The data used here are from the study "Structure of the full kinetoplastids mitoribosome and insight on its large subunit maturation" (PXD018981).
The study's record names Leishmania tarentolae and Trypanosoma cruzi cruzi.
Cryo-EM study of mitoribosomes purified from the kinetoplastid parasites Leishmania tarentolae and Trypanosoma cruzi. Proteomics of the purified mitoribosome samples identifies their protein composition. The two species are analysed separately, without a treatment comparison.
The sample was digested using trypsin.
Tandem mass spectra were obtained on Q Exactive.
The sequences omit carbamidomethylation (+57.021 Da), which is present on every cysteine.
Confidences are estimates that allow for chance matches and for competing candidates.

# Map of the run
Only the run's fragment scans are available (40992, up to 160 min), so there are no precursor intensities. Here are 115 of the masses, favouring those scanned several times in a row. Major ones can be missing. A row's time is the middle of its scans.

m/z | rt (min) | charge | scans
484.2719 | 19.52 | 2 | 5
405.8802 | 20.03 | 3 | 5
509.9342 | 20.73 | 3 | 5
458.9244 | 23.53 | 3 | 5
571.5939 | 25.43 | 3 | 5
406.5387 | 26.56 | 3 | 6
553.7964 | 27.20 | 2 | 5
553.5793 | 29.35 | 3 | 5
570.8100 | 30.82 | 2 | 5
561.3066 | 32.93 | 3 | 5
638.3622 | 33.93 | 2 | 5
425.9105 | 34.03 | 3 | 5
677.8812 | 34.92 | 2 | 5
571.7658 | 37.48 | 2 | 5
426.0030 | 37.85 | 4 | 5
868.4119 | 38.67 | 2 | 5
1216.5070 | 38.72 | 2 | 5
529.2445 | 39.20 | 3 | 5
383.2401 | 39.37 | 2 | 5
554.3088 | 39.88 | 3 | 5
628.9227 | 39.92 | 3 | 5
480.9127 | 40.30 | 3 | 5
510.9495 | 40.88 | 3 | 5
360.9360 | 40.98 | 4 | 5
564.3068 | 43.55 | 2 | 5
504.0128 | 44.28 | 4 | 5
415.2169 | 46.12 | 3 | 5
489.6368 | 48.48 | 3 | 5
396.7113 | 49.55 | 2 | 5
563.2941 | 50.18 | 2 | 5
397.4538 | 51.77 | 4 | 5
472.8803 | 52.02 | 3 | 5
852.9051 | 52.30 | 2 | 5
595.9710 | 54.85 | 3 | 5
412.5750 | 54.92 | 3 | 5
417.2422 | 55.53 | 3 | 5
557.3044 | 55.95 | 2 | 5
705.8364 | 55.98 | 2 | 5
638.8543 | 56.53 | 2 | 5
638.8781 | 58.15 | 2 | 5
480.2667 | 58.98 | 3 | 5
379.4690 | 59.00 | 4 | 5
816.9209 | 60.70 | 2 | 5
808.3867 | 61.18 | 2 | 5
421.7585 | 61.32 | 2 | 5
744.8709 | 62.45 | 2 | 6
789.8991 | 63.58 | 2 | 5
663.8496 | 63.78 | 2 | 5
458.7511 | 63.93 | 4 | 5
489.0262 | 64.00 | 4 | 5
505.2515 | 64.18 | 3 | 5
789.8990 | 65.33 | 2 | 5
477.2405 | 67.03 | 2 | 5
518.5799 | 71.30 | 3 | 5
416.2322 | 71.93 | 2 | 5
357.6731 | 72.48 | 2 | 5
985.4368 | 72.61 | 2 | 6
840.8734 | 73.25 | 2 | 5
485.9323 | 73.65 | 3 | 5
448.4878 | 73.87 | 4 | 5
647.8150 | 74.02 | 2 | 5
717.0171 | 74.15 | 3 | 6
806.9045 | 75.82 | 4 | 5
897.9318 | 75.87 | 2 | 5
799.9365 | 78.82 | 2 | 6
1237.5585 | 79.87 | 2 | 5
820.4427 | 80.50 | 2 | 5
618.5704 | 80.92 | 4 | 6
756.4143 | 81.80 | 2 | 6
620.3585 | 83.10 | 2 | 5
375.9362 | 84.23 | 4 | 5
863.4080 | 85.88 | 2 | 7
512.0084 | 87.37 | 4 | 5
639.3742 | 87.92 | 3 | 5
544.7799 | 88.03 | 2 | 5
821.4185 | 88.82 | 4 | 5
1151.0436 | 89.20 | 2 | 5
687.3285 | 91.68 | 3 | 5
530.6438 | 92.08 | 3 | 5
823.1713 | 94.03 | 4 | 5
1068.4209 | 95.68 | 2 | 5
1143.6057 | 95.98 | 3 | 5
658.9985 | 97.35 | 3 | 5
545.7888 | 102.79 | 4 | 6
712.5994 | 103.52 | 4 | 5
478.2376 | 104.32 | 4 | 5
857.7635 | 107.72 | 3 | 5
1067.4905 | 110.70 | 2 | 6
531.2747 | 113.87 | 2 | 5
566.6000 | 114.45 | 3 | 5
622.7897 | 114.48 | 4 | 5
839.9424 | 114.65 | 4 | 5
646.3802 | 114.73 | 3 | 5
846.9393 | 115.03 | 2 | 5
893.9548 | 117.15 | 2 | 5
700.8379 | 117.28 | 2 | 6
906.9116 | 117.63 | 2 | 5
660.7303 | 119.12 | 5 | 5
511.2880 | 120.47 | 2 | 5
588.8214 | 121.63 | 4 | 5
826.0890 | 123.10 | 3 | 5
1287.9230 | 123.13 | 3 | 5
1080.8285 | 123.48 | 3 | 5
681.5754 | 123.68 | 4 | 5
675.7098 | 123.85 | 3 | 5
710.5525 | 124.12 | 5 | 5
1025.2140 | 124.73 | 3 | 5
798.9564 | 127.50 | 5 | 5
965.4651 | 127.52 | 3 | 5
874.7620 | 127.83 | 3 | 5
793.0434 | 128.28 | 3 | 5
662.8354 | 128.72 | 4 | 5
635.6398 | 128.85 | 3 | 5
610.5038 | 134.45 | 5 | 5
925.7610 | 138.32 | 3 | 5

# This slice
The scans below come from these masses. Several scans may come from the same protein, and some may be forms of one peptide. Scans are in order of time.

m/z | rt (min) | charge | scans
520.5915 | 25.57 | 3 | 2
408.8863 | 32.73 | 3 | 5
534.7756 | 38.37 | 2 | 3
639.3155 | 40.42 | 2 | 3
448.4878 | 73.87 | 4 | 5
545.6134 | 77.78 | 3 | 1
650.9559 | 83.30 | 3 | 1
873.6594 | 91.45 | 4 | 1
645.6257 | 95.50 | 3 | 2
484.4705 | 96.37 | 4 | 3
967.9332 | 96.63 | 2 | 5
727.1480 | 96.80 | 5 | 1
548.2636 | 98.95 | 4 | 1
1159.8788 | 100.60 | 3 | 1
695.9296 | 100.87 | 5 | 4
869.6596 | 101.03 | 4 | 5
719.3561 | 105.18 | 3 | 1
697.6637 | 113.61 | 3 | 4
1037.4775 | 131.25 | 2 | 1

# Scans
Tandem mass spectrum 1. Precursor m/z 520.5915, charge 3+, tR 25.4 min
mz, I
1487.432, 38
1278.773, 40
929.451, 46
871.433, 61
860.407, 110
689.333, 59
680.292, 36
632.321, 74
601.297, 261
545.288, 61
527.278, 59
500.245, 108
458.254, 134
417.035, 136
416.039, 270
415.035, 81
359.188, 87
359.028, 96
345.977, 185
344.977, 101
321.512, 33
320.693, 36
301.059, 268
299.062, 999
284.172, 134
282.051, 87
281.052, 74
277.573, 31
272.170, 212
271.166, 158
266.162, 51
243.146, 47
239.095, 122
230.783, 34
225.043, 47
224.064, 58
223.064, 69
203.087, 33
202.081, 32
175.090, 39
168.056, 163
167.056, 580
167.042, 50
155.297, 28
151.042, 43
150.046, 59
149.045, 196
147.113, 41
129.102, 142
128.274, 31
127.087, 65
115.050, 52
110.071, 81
Call: RAMVSSGGGGVTSEHK (confidence 0.99)
Labelled peaks: 110.07 (immonium H), 129.10 (y(1)-H2O), 147.11 (y(1)), 266.16 (y(2)-H2O), 284.17 (y(2)), 359.19 (b(3)), 458.25 (b(4)), 500.25 (y(4)), 527.28 (b(5)-H2O), 545.29 (b(5)), 601.30 (y(5)), 632.32 (b(6)), 860.41 (b(10)), 871.43 (y(9))

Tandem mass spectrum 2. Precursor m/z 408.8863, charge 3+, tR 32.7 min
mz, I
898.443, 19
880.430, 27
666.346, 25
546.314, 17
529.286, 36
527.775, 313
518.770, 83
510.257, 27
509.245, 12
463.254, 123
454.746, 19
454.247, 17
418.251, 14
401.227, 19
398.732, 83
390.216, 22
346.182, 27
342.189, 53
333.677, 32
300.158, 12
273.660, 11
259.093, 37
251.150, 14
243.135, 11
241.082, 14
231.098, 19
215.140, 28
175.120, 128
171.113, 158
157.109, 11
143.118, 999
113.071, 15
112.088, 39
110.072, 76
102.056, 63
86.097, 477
Call: GLEELHQSRR (confidence 0.99)
Labelled peaks: 86.10 (immonium L/I), 102.06 (immonium E), 110.07 (immonium H), 112.09 (immonium R-NH3), 143.12 (a(2)), 157.11 (y(1)-H2O), 171.11 (b(2)), 175.12 (y(1)), 215.14 (internal-LE-CO), 231.10 (internal-EE-CO), 241.08 (internal-EE-H2O), 243.14 (internal-LE), 251.15 (internal-LH), 259.09 (internal-EE), 273.66 (y(4)++), 300.16 (b(3)), 333.68 (y(5)-NH3++), 342.19 (y(5)++), 390.22 (y(6)-NH3++), 398.73 (y(6)++), 401.23 (y(3)-NH3), 418.25 (y(3)), 454.25 (y(7)-H2O++), 454.75 (y(7)-H2O++ isotope), 463.25 (y(7)++), 518.77 (y(8)-H2O++), 527.78 (y(8)++), 529.29 (y(4)-NH3), 546.31 (y(4)), 666.35 (y(5)-NH3)

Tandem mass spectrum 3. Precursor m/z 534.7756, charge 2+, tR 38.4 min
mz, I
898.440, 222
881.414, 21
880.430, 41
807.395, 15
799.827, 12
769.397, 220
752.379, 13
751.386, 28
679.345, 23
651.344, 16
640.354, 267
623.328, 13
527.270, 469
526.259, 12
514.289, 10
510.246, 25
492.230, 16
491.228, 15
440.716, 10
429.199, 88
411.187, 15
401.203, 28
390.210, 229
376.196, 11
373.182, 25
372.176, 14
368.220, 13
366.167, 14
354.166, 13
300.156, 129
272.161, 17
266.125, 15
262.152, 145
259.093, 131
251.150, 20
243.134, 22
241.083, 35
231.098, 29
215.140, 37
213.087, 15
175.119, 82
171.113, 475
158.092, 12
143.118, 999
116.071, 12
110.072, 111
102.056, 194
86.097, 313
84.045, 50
Against scan 2, this peptide measures about 156.10 Da lighter. Shared peaks include that scan's b(2), b(3) and y(1). Shifted by that mass: scan 2's y(3) to 262.15 (y(2) here), y(4) to 390.21 (y(3) here).
Call: GLEELHQSR (confidence 0.99)
Labelled peaks: 84.05 (immonium E-H2O), 86.10 (immonium L/I), 102.06 (immonium E), 110.07 (immonium H), 143.12 (a(2)), 158.09 (y(1)-NH3), 171.11 (b(2)), 175.12 (y(1)), 215.14 (internal-LE-CO), 231.10 (internal-EE-CO), 241.08 (internal-EE-H2O), 243.13 (internal-LE), 251.15 (internal-LH), 259.09 (internal-EE), 262.15 (y(2)), 266.13 (internal-HQ), 272.16 (a(3)), 300.16 (b(3)), 354.17 (internal-LEE-H2O), 372.18 (internal-LEE), 373.18 (y(3)-NH3), 376.20 (y(6)-H2O++), 390.21 (y(3)), 401.20 (a(4)), 411.19 (b(4)-H2O), 429.20 (b(4)), 440.72 (y(7)-H2O++), 510.25 (y(4)-NH3), 526.26 (precursor-NH3++), 527.27 (y(4)), 623.33 (y(5)-NH3), 640.35 (y(5)), 651.34 (a(6)), 679.35 (b(6)), 751.39 (y(6)-H2O), 769.40 (y(6)), 807.40 (b(7)), 880.43 (y(7)-H2O), 881.41 (y(7)-NH3), 898.44 (y(7))

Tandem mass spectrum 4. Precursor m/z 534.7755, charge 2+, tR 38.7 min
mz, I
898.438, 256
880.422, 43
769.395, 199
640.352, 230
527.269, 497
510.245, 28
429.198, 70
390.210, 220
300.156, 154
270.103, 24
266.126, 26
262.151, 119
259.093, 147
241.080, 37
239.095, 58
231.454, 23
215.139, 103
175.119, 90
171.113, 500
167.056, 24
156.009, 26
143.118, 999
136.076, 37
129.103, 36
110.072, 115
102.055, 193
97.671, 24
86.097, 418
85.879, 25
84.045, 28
Same precursor as scan 3 and at about the same time. Recurring here: scan 3's b(4), y(1), y(2), y(3), y(4), y(5), y(6) and y(7).
Call: GLEELHQSR (confidence 0.99)
Labelled peaks: 84.05 (immonium E-H2O), 86.10 (immonium L/I), 102.06 (immonium E), 110.07 (immonium H), 143.12 (a(2)), 171.11 (b(2)), 175.12 (y(1)), 241.08 (internal-EE-H2O), 259.09 (internal-EE), 262.15 (y(2)), 266.13 (internal-HQ), 300.16 (b(3)), 390.21 (y(3)), 429.20 (b(4)), 510.25 (y(4)-NH3), 527.27 (y(4)), 640.35 (y(5)), 769.40 (y(6)), 880.42 (y(7)-H2O), 898.44 (y(7))

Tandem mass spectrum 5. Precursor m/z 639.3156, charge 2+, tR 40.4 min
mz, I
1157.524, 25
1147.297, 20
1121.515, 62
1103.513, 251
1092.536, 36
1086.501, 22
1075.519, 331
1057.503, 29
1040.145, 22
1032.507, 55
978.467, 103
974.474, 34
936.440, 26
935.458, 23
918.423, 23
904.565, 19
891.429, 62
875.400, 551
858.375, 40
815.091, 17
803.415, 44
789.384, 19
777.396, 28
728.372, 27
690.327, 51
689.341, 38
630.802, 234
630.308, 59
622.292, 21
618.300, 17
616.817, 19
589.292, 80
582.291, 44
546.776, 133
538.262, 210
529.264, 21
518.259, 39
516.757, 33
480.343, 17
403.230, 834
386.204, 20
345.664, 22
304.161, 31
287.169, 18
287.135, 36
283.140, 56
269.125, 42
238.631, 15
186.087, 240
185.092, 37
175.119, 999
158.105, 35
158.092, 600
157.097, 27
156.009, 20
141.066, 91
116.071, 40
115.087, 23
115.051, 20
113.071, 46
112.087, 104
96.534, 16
Call: NAPSYRADVER (confidence 0.99)
Labelled peaks: 112.09 (immonium R-NH3), 157.10 (internal-PS-CO), 158.09 (a(2)), 175.12 (y(1)), 185.09 (internal-PS), 186.09 (b(2)), 283.14 (b(3)), 287.14 (y(2)-NH3), 304.16 (y(2)), 386.20 (y(3)-NH3), 403.23 (y(3)), 518.26 (y(4)), 538.26 (y(9)-NH3++), 546.78 (y(9)++), 582.29 (y(10)++), 589.29 (y(5)), 630.31 (precursor-H2O++), 630.80 (precursor-NH3++), 689.34 (b(6)), 728.37 (y(6)-NH3), 858.38 (b(8)-NH3), 875.40 (b(8)), 891.43 (y(7)-NH3), 974.47 (b(9)), 978.47 (y(8)-NH3), 1075.52 (y(9)-NH3), 1092.54 (y(9)), 1103.51 (b(10))

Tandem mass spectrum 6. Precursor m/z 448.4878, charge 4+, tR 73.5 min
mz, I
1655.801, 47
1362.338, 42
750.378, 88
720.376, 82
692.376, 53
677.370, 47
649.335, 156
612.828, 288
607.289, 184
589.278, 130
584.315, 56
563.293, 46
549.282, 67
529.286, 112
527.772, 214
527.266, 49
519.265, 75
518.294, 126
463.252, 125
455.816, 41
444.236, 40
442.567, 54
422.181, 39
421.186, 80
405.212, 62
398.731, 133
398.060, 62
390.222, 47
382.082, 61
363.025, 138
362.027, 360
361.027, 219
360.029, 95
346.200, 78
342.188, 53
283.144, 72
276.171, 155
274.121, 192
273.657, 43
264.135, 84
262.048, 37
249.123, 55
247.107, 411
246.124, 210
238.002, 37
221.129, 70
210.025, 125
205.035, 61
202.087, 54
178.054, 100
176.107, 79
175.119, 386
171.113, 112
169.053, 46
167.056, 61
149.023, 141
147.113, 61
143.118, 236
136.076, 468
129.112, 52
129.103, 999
Against scan 2, this peptide measures about 566.29 Da heavier. Shared peaks include that scan's y(1), y(4)++, y(5)++, y(6)++, y(7)++ and y(8)++.
Call: QYFKGLEELHQSRR (confidence 0.99)
Labelled peaks: 129.11 (immonium R), 136.08 (immonium Y), 175.12 (y(1)), 264.14 (a(2)), 273.66 (y(4)++), 274.12 (b(2)-H2O), 342.19 (y(5)++), 398.73 (y(6)++), 421.19 (b(3)-H2O), 444.24 (precursor-NH3++++), 463.25 (y(7)++), 519.27 (y(8)-NH3++), 527.77 (y(8)++), 529.29 (y(4)-NH3), 549.28 (b(4)-H2O), 584.32 (y(9)++), 607.29 (b(5)-NH3), 612.83 (y(10)++), 720.38 (b(6)-NH3)

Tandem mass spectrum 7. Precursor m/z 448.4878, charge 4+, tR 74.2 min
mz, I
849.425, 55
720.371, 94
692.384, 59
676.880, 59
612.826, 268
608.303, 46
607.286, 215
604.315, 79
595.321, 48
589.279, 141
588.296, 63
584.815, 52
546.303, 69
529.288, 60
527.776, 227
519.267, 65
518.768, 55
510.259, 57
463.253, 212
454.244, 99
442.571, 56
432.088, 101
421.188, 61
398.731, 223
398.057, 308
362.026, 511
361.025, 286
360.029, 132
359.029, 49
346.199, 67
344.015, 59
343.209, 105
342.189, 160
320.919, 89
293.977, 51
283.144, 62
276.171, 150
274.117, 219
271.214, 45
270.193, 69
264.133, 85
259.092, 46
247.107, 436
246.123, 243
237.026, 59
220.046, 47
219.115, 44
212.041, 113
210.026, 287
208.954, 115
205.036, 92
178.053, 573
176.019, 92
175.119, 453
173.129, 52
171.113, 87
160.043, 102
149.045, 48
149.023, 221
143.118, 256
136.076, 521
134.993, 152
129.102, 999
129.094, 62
The same precursor as scan 6. Recurring here: that scan's y(1), y(5)++, y(6)++, y(7)++, y(8)++ and y(10)++.
Call: QYFKGLEELHQSRR (confidence 0.99)
Labelled peaks: 136.08 (immonium Y), 175.12 (y(1)), 264.13 (a(2)), 274.12 (b(2)-H2O), 342.19 (y(5)++), 398.73 (y(6)++), 421.19 (b(3)-H2O), 454.24 (y(7)-H2O++), 463.25 (y(7)++), 518.77 (y(8)-H2O++), 519.27 (y(8)-H2O++ isotope), 527.78 (y(8)++), 529.29 (y(4)-NH3), 604.32 (y(10)-NH3++), 607.29 (b(5)-NH3), 612.83 (y(10)++), 676.88 (y(11)++), 720.37 (b(6)-NH3)

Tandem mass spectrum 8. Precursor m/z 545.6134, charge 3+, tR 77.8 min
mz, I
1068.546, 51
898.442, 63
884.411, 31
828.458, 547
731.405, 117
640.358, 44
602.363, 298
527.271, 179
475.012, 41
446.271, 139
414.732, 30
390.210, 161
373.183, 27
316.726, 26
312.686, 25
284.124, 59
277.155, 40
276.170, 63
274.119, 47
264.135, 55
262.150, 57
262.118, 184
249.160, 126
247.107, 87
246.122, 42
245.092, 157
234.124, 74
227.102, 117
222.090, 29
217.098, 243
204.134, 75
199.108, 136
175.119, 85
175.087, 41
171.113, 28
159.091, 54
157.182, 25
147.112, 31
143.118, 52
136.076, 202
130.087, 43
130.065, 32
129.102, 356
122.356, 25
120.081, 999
Relative to scan 3, the neutral mass is about 566.28 Da heavier. Shared peaks include that scan's y(1), y(2), y(3), y(4), y(5) and y(7).
Call: QYFKGLEELHQSR (confidence 0.99)
Labelled peaks: 120.08 (immonium F), 136.08 (immonium Y), 175.12 (y(1)), 262.15 (y(2)), 264.14 (y(4)++), 274.12 (b(2)-H2O), 373.18 (y(3)-NH3), 390.21 (y(3)), 527.27 (y(4)), 640.36 (y(5)), 898.44 (y(7)), 1068.55 (y(9))
Probably mixed in: FNPEGVGLTR, charge 2, m/z 545.29; its peaks: 262.12 (b(2)), 446.27 (y(4)), 602.36 (y(6)), 731.41 (y(7)), 828.46 (y(8))

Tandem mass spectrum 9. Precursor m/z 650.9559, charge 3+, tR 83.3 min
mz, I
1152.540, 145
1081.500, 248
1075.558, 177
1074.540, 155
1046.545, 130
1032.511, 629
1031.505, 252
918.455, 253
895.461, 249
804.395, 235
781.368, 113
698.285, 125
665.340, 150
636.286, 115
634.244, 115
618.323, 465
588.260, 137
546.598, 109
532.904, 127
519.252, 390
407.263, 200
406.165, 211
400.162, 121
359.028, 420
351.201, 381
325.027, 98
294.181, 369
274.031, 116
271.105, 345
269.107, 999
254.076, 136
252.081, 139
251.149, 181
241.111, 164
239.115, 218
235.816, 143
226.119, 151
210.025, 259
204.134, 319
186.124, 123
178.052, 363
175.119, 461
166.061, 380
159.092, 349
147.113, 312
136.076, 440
Call: HTM(ox)EHFAYNWVQTDR (confidence 0.99)
Labelled peaks: 136.08 (immonium Y), 159.09 (immonium W), 175.12 (y(1)), 239.12 (b(2)), 400.16 (b(6)++), 519.25 (y(4)), 618.32 (y(5)), 634.24 (b(5)-H2O), 804.40 (y(6)), 918.46 (y(7)), 1081.50 (y(8)), 1152.54 (y(9))

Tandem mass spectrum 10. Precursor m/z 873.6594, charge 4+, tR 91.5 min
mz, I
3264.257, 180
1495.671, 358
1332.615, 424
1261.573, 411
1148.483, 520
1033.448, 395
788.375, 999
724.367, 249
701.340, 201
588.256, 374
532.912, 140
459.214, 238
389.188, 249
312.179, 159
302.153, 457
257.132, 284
Call: AMVSSGGGGVTSEHKQQNQLYALDNMSIEM(ox)HR (confidence 0.90)
Labelled peaks: 302.15 (b(3)), 312.18 (y(2)), 389.19 (b(4)), 459.21 (y(3)), 588.26 (y(4)), 701.34 (y(5)), 788.38 (y(6)), 1033.45 (y(8)), 1148.48 (y(9)), 1261.57 (y(10)), 1332.62 (y(11)), 1495.67 (y(12))

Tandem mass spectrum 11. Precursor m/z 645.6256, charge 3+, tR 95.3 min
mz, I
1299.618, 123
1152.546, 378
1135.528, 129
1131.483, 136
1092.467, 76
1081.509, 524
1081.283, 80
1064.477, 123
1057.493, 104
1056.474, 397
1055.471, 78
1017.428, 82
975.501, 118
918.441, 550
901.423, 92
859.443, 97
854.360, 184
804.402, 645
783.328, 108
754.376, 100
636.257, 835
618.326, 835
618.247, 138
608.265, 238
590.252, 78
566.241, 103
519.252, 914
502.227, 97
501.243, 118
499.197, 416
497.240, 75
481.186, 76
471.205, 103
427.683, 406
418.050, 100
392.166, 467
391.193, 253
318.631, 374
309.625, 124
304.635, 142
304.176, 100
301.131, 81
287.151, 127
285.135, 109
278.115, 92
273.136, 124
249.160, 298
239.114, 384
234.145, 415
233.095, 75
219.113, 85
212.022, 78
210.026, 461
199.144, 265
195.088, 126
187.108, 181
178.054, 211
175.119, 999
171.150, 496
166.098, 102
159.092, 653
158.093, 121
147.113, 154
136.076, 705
Compared with scan 9, the neutral mass is about 15.99 Da lighter. The peaks in common include that scan's b(2), y(1), y(4), y(5), y(6), y(7), y(8) and y(9). Moved by the same mass, divided by the ion's charge: scan 9's b(6)++ to 392.17.
Call: HTMEHFAYNWVQTDR (confidence 0.99)
Labelled peaks: 136.08 (immonium Y), 158.09 (y(1)-NH3), 159.09 (immonium W), 175.12 (y(1)), 219.11 (internal-FA), 233.10 (internal-TM), 239.11 (b(2)), 273.14 (internal-NW-CO), 278.12 (internal-YN), 285.14 (internal-HF), 301.13 (internal-NW), 309.63 (b(5)-H2O++), 318.63 (b(5)++), 391.19 (y(3)), 392.17 (b(6)++), 427.68 (b(7)++), 471.21 (a(4)), 481.19 (b(4)-H2O), 499.20 (b(4)), 501.24 (y(4)-H2O), 502.23 (y(4)-NH3), 519.25 (y(4)), 566.24 (b(9)++), 608.27 (a(5)), 618.25 (b(5)-H2O), 618.33 (y(5)), 636.26 (b(5)), 783.33 (b(6)), 804.40 (y(6)), 854.36 (b(7)), 901.42 (y(7)-NH3), 918.44 (y(7)), 1017.43 (b(8)), 1064.48 (y(8)-NH3), 1081.51 (y(8)), 1131.48 (b(9)), 1135.53 (y(9)-NH3), 1152.55 (y(9)), 1299.62 (y(10))

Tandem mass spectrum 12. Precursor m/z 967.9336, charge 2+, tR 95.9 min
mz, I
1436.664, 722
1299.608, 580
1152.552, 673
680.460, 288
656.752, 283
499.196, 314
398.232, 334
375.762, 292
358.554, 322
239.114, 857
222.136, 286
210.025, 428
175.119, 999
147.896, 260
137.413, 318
Same neutral mass as scan 11, at another charge. Shared peaks include scan 11's b(2), b(4), y(1), y(9) and y(10).
Call: HTMEHFAYNWVQTDR (confidence 0.90)
Labelled peaks: 175.12 (y(1)), 239.11 (b(2)), 499.20 (b(4)), 1152.55 (y(9)), 1299.61 (y(10)), 1436.66 (y(11))

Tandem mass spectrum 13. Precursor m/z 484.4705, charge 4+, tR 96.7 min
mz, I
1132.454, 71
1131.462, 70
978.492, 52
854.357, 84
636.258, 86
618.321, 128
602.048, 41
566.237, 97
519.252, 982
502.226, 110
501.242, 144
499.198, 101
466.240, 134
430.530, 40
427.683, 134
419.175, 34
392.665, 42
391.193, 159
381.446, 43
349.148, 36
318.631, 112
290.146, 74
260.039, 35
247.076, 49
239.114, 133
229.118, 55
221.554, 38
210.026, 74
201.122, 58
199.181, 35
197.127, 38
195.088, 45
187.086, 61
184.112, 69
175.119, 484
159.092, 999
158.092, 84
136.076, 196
The same neutral mass as scan 12, at another charge. The peaks in common include that scan's b(2), b(4) and y(1).
Call: HTMEHFAYNWVQTDR (confidence 0.99)
Labelled peaks: 136.08 (immonium Y), 158.09 (y(1)-NH3), 159.09 (immonium W), 175.12 (y(1)), 239.11 (b(2)), 290.15 (y(2)), 318.63 (b(5)++), 349.15 (internal-AYN), 391.19 (y(3)), 427.68 (b(7)++), 499.20 (b(4)), 501.24 (y(4)-H2O), 502.23 (y(4)-NH3), 519.25 (y(4)), 566.24 (b(9)++), 618.32 (y(5)), 636.26 (b(5)), 854.36 (b(7)), 1131.46 (b(9))

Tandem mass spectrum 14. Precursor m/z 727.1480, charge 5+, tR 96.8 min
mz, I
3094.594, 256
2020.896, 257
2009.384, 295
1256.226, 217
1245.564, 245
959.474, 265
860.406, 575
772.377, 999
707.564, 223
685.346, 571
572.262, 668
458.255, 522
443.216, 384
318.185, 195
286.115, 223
Call: RAMVSSGGGGVTSEHKQQNQLYALDNMSIEMHR (confidence 0.90)
Labelled peaks: 443.22 (y(3)), 458.26 (b(4)), 572.26 (y(4)), 685.35 (y(5)), 772.38 (y(6)), 860.41 (b(10)), 959.47 (b(11)), 1245.56 (y(10))

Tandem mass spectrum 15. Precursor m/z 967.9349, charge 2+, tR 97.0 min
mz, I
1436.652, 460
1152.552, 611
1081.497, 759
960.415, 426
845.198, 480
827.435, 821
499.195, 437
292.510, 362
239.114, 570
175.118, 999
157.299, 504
The same neutral mass as scan 11, at another charge, but 2 min later. Recurring here: that scan's b(2), b(4), y(1), y(8) and y(9).
Call: HTMEHFAYNWVQTDR (confidence 0.90)
Labelled peaks: 175.12 (y(1)), 239.11 (b(2)), 499.20 (b(4)), 1081.50 (y(8)), 1152.55 (y(9)), 1436.65 (y(11))

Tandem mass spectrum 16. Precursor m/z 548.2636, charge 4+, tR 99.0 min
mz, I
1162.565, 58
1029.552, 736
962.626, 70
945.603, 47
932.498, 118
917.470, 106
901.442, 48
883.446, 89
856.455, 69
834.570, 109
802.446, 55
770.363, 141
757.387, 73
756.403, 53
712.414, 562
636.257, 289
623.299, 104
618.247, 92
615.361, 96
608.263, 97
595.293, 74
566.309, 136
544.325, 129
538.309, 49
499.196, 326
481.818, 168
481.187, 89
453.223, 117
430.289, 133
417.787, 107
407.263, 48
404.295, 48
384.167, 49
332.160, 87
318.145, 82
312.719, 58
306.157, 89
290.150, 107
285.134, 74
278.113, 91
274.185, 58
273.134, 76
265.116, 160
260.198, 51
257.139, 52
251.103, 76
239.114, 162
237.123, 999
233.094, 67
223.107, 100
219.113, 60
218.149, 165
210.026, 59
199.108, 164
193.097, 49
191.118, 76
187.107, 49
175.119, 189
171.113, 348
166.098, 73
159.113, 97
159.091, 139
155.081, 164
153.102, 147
Relative to scan 15, the neutral mass is about 255.17 Da heavier. The peaks in common include that scan's b(2), b(4) and y(1).
Call: HTMEHFAYNWVQTDRVR (confidence 0.90)
Labelled peaks: 159.09 (immonium W), 175.12 (y(1)), 239.11 (b(2)), 274.19 (y(2)), 430.29 (y(3)), 481.19 (b(4)-H2O), 499.20 (b(4)), 608.26 (a(5)), 618.25 (b(5)-H2O), 636.26 (b(5)), 756.40 (y(6)-H2O), 757.39 (y(6)-NH3), 856.46 (y(7)-NH3)
Probably mixed in: RRVIVPIQPTPGYPAHFIK, charge 4, m/z 548.07; its peaks: 260.20 (y(2)), 407.26 (y(3)), 544.33 (y(4)), 615.36 (y(5)), 712.41 (y(6)), 834.57 (b(7)), 932.50 (y(8)), 962.63 (b(8)), 1029.55 (y(9))

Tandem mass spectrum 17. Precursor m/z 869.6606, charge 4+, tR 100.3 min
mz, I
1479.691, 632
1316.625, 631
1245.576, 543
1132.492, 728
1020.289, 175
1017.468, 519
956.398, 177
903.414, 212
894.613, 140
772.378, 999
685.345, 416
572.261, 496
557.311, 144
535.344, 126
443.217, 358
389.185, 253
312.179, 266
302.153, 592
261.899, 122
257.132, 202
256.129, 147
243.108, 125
Relative to scan 10, this peptide measures about 16.00 Da lighter. The peaks in common include that scan's b(3), b(4) and y(2). Moved by the same mass: scan 10's y(3) to 443.22, y(4) to 572.26, y(5) to 685.35, y(6) to 772.38, y(8) to 1017.47.
Call: AMVSSGGGGVTSEHKQQNQLYALDNMSIEMHR (confidence 0.90)
Labelled peaks: 243.11 (internal-QN), 302.15 (b(3)), 312.18 (y(2)), 389.19 (b(4)), 443.22 (y(3)), 572.26 (y(4)), 685.35 (y(5)), 772.38 (y(6)), 903.41 (y(7)), 1017.47 (y(8)), 1132.49 (y(9)), 1245.58 (y(10)), 1316.63 (y(11)), 1479.69 (y(12))

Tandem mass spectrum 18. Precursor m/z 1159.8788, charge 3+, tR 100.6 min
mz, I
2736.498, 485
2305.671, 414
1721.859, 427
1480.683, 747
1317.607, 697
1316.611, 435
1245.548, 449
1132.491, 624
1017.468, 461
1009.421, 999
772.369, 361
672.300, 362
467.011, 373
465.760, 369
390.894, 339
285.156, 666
Call: AMVSSGGGGVTSEHKQQNQLYALDNMSIEMHR picked at isotope +2 (confidence 0.60)
Labelled peaks: 772.37 (y(6)), 1017.47 (y(8)), 1132.49 (y(9)), 1245.55 (y(10)), 1316.61 (y(11)), 1317.61 (y(11) isotope)

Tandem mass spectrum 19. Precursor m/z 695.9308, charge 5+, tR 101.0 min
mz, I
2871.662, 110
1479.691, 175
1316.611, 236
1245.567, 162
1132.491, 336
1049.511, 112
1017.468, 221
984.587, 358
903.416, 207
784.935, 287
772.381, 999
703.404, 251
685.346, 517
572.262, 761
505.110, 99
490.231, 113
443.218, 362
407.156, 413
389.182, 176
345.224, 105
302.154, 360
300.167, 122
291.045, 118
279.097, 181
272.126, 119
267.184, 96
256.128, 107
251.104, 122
The same neutral mass as scan 17, in a different charge state. Shared peaks include that scan's y(5), y(6), y(7), y(8), y(9), y(10), y(11) and y(12).
Call: AMVSSGGGGVTSEHKQQNQLYALDNMSIEMHR (confidence 0.90)
Labelled peaks: 302.15 (b(3)), 389.18 (b(4)), 443.22 (y(3)), 572.26 (y(4)), 685.35 (y(5)), 772.38 (y(6)), 903.42 (y(7)), 1017.47 (y(8)), 1132.49 (y(9)), 1245.57 (y(10)), 1316.61 (y(11)), 1479.69 (y(12))

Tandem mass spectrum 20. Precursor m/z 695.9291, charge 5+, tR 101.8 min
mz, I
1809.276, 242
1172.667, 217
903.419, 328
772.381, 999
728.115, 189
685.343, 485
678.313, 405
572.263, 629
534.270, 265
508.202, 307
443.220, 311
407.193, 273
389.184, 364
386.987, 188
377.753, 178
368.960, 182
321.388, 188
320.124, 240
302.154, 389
Same neutral mass as scan 17, in a different charge state. Shared peaks include scan 17's b(3), b(4), y(3), y(4), y(5), y(6) and y(7).
Call: AMVSSGGGGVTSEHKQQNQLYALDNMSIEMHR (confidence 0.60)
Labelled peaks: 302.15 (b(3)), 389.18 (b(4)), 443.22 (y(3)), 572.26 (y(4)), 685.34 (y(5)), 772.38 (y(6)), 903.42 (y(7))

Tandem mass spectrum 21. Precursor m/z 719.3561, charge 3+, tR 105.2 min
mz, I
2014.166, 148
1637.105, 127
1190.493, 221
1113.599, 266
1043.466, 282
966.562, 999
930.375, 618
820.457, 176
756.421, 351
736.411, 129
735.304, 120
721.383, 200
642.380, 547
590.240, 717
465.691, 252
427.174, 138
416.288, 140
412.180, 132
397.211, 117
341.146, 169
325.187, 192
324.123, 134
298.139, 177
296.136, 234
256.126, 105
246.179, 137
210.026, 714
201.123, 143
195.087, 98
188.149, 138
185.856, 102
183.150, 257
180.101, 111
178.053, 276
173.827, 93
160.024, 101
Call: TGHMYPQDIM(ox)PLNPEAVVK (confidence 0.99)
Labelled peaks: 195.09 (internal-GH), 246.18 (y(2)), 296.14 (b(3)), 298.14 (internal-PEA), 325.19 (internal-PLN), 341.15 (internal-PQD), 412.18 (internal-NPEA), 416.29 (y(4)), 427.17 (b(4)), 465.69 (b(8)++), 590.24 (b(5)), 642.38 (y(6)), 756.42 (y(7)), 930.38 (b(8)), 966.56 (y(9)), 1043.47 (b(9)), 1113.60 (y(10)), 1190.49 (b(10))

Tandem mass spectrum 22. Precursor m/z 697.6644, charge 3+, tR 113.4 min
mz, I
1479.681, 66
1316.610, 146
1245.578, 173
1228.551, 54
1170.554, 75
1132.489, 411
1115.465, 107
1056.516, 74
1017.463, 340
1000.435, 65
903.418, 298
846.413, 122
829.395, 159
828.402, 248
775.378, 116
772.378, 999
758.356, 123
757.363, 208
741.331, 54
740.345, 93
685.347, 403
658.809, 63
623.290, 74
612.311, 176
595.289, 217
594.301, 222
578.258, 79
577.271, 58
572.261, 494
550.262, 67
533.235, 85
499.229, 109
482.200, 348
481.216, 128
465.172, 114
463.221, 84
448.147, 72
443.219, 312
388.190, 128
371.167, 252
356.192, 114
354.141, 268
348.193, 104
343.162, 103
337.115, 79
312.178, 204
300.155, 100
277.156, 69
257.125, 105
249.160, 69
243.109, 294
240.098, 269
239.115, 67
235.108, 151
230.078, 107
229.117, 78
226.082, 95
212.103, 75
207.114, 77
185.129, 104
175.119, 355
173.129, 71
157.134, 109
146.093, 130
Compared with scan 17, the neutral mass is about 1384.64 Da lighter. The peaks in common include scan 17's y(5), y(6), y(7), y(8), y(9), y(10), y(11) and y(12).
Call: QQNQLYALDNMSIEMHR (confidence 0.99)
Labelled peaks: 157.13 (internal-AL-CO), 175.12 (y(1)), 185.13 (internal-AL), 207.11 (internal-YA-CO), 229.12 (internal-LD), 230.08 (internal-DN), 235.11 (internal-YA), 239.12 (b(2)-H2O), 240.10 (b(2)-NH3), 243.11 (internal-QN), 249.16 (internal-LY-CO), 257.13 (b(2)), 277.16 (internal-LY), 300.16 (internal-ALD), 312.18 (y(2)), 343.16 (internal-LDN), 348.19 (internal-LYA), 354.14 (b(3)-NH3), 356.19 (internal-NQL), 371.17 (b(3)), 443.22 (y(3)), 463.22 (internal-YALD), 481.22 (b(4)-H2O), 482.20 (b(4)-NH3), 499.23 (b(4)), 572.26 (y(4)), 594.30 (b(5)-H2O), 595.29 (b(5)-NH3), 612.31 (b(5)), 623.29 (y(10)++), 658.81 (y(11)++), 685.35 (y(5)), 740.35 (y(12)++), 757.36 (b(6)-H2O), 758.36 (b(6)-NH3), 772.38 (y(6)), 775.38 (b(6)), 828.40 (b(7)-H2O), 846.41 (b(7)), 903.42 (y(7)), 1000.44 (y(8)-NH3), 1017.46 (y(8)), 1056.52 (b(9)-H2O), 1115.47 (y(9)-NH3), 1132.49 (y(9)), 1170.55 (b(10)-H2O), 1228.55 (y(10)-NH3), 1245.58 (y(10)), 1316.61 (y(11)), 1479.68 (y(12))

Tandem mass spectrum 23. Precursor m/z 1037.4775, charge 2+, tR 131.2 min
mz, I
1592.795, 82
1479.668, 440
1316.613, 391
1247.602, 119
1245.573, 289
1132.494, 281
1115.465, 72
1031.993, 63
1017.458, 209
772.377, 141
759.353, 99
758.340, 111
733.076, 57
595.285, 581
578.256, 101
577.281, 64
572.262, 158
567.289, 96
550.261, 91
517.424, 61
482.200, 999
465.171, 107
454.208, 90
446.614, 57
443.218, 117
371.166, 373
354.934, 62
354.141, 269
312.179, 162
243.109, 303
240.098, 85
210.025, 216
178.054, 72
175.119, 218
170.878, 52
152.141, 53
Compared with scan 22, this peptide measures about 17.03 Da lighter. The peaks in common include scan 22's y(3), y(4), y(6), y(8), y(9), y(10), y(11) and y(12). Shifted by that mass: that scan's b(2) to 240.10, b(3) to 354.14, b(4) to 482.20, b(5) to 595.29, b(6) to 758.34.
Call: (pyro)-QQNQLYALDNMSIEMHR (confidence 0.99)
Labelled peaks: 175.12 (y(1)), 240.10 (b(2)), 243.11 (internal-QN), 312.18 (y(2)), 354.14 (b(3)), 371.17 (internal-QNQ), 443.22 (y(3)), 454.21 (a(4)), 465.17 (b(4)-NH3), 482.20 (b(4)), 567.29 (a(5)), 572.26 (y(4)), 578.26 (b(5)-NH3), 595.29 (b(5)), 758.34 (b(6)), 772.38 (y(6)), 1017.46 (y(8)), 1115.47 (y(9)-NH3), 1132.49 (y(9)), 1245.57 (y(10)), 1316.61 (y(11)), 1479.67 (y(12))

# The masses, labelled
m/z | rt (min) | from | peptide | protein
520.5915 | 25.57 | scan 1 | RAMVSSGGGGVTSEHK | Mitochondrial ribosomal protein S18 (A0A640KWC9)
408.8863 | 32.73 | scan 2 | GLEELHQSRR | Mitochondrial ribosomal protein S18 (A0A640KWC9)
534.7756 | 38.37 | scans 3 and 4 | GLEELHQSR | Mitochondrial ribosomal protein S18 (A0A640KWC9)
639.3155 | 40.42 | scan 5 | NAPSYRADVER | Mitochondrial ribosomal protein S18 (A0A640KWC9)
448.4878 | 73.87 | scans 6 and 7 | QYFKGLEELHQSRR | Mitochondrial ribosomal protein S18 (A0A640KWC9)
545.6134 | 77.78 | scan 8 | QYFKGLEELHQSR | Mitochondrial ribosomal protein S18 (A0A640KWC9)
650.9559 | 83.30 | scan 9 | HTM(ox)EHFAYNWVQTDR | Mitochondrial ribosomal protein S18 (A0A640KWC9)
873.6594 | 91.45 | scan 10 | AMVSSGGGGVTSEHKQQNQLYALDNMSIEM(ox)HR | Mitochondrial ribosomal protein S18 (A0A640KWC9)
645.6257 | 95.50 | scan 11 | HTMEHFAYNWVQTDR | Mitochondrial ribosomal protein S18 (A0A640KWC9)
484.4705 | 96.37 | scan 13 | HTMEHFAYNWVQTDR | Mitochondrial ribosomal protein S18 (A0A640KWC9)
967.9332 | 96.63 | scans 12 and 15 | HTMEHFAYNWVQTDR | Mitochondrial ribosomal protein S18 (A0A640KWC9)
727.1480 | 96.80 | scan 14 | RAMVSSGGGGVTSEHKQQNQLYALDNMSIEMHR | Mitochondrial ribosomal protein S18 (A0A640KWC9)
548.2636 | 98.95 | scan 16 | HTMEHFAYNWVQTDRVR | Mitochondrial ribosomal protein S18 (A0A640KWC9)
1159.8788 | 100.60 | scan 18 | AMVSSGGGGVTSEHKQQNQLYALDNMSIEMHR picked at isotope +2 (uncertain) | Mitochondrial ribosomal protein S18 (A0A640KWC9), if the peptide is right
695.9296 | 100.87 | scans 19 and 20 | AMVSSGGGGVTSEHKQQNQLYALDNMSIEMHR | Mitochondrial ribosomal protein S18 (A0A640KWC9)
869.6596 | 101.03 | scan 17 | AMVSSGGGGVTSEHKQQNQLYALDNMSIEMHR | Mitochondrial ribosomal protein S18 (A0A640KWC9)
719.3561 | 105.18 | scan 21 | TGHMYPQDIM(ox)PLNPEAVVK | Mitochondrial ribosomal protein S18 (A0A640KWC9)
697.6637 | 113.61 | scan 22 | QQNQLYALDNMSIEMHR | Mitochondrial ribosomal protein S18 (A0A640KWC9)
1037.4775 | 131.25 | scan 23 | (pyro)-QQNQLYALDNMSIEMHR | Mitochondrial ribosomal protein S18 (A0A640KWC9)

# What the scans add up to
- Scans 1, 2, 3, 4, 5, 6, 7, 8, 9, 10, 11, 12, 13, 14, 15, 16, 17, 19, 21, 22 and 23: 12 peptides of Mitochondrial ribosomal protein S18 (LtaPh_3623400, A0A640KWC9). These scans cover residues 144-162 and 208-281 of its 325 residues. Scans 18 and 20 may belong here too.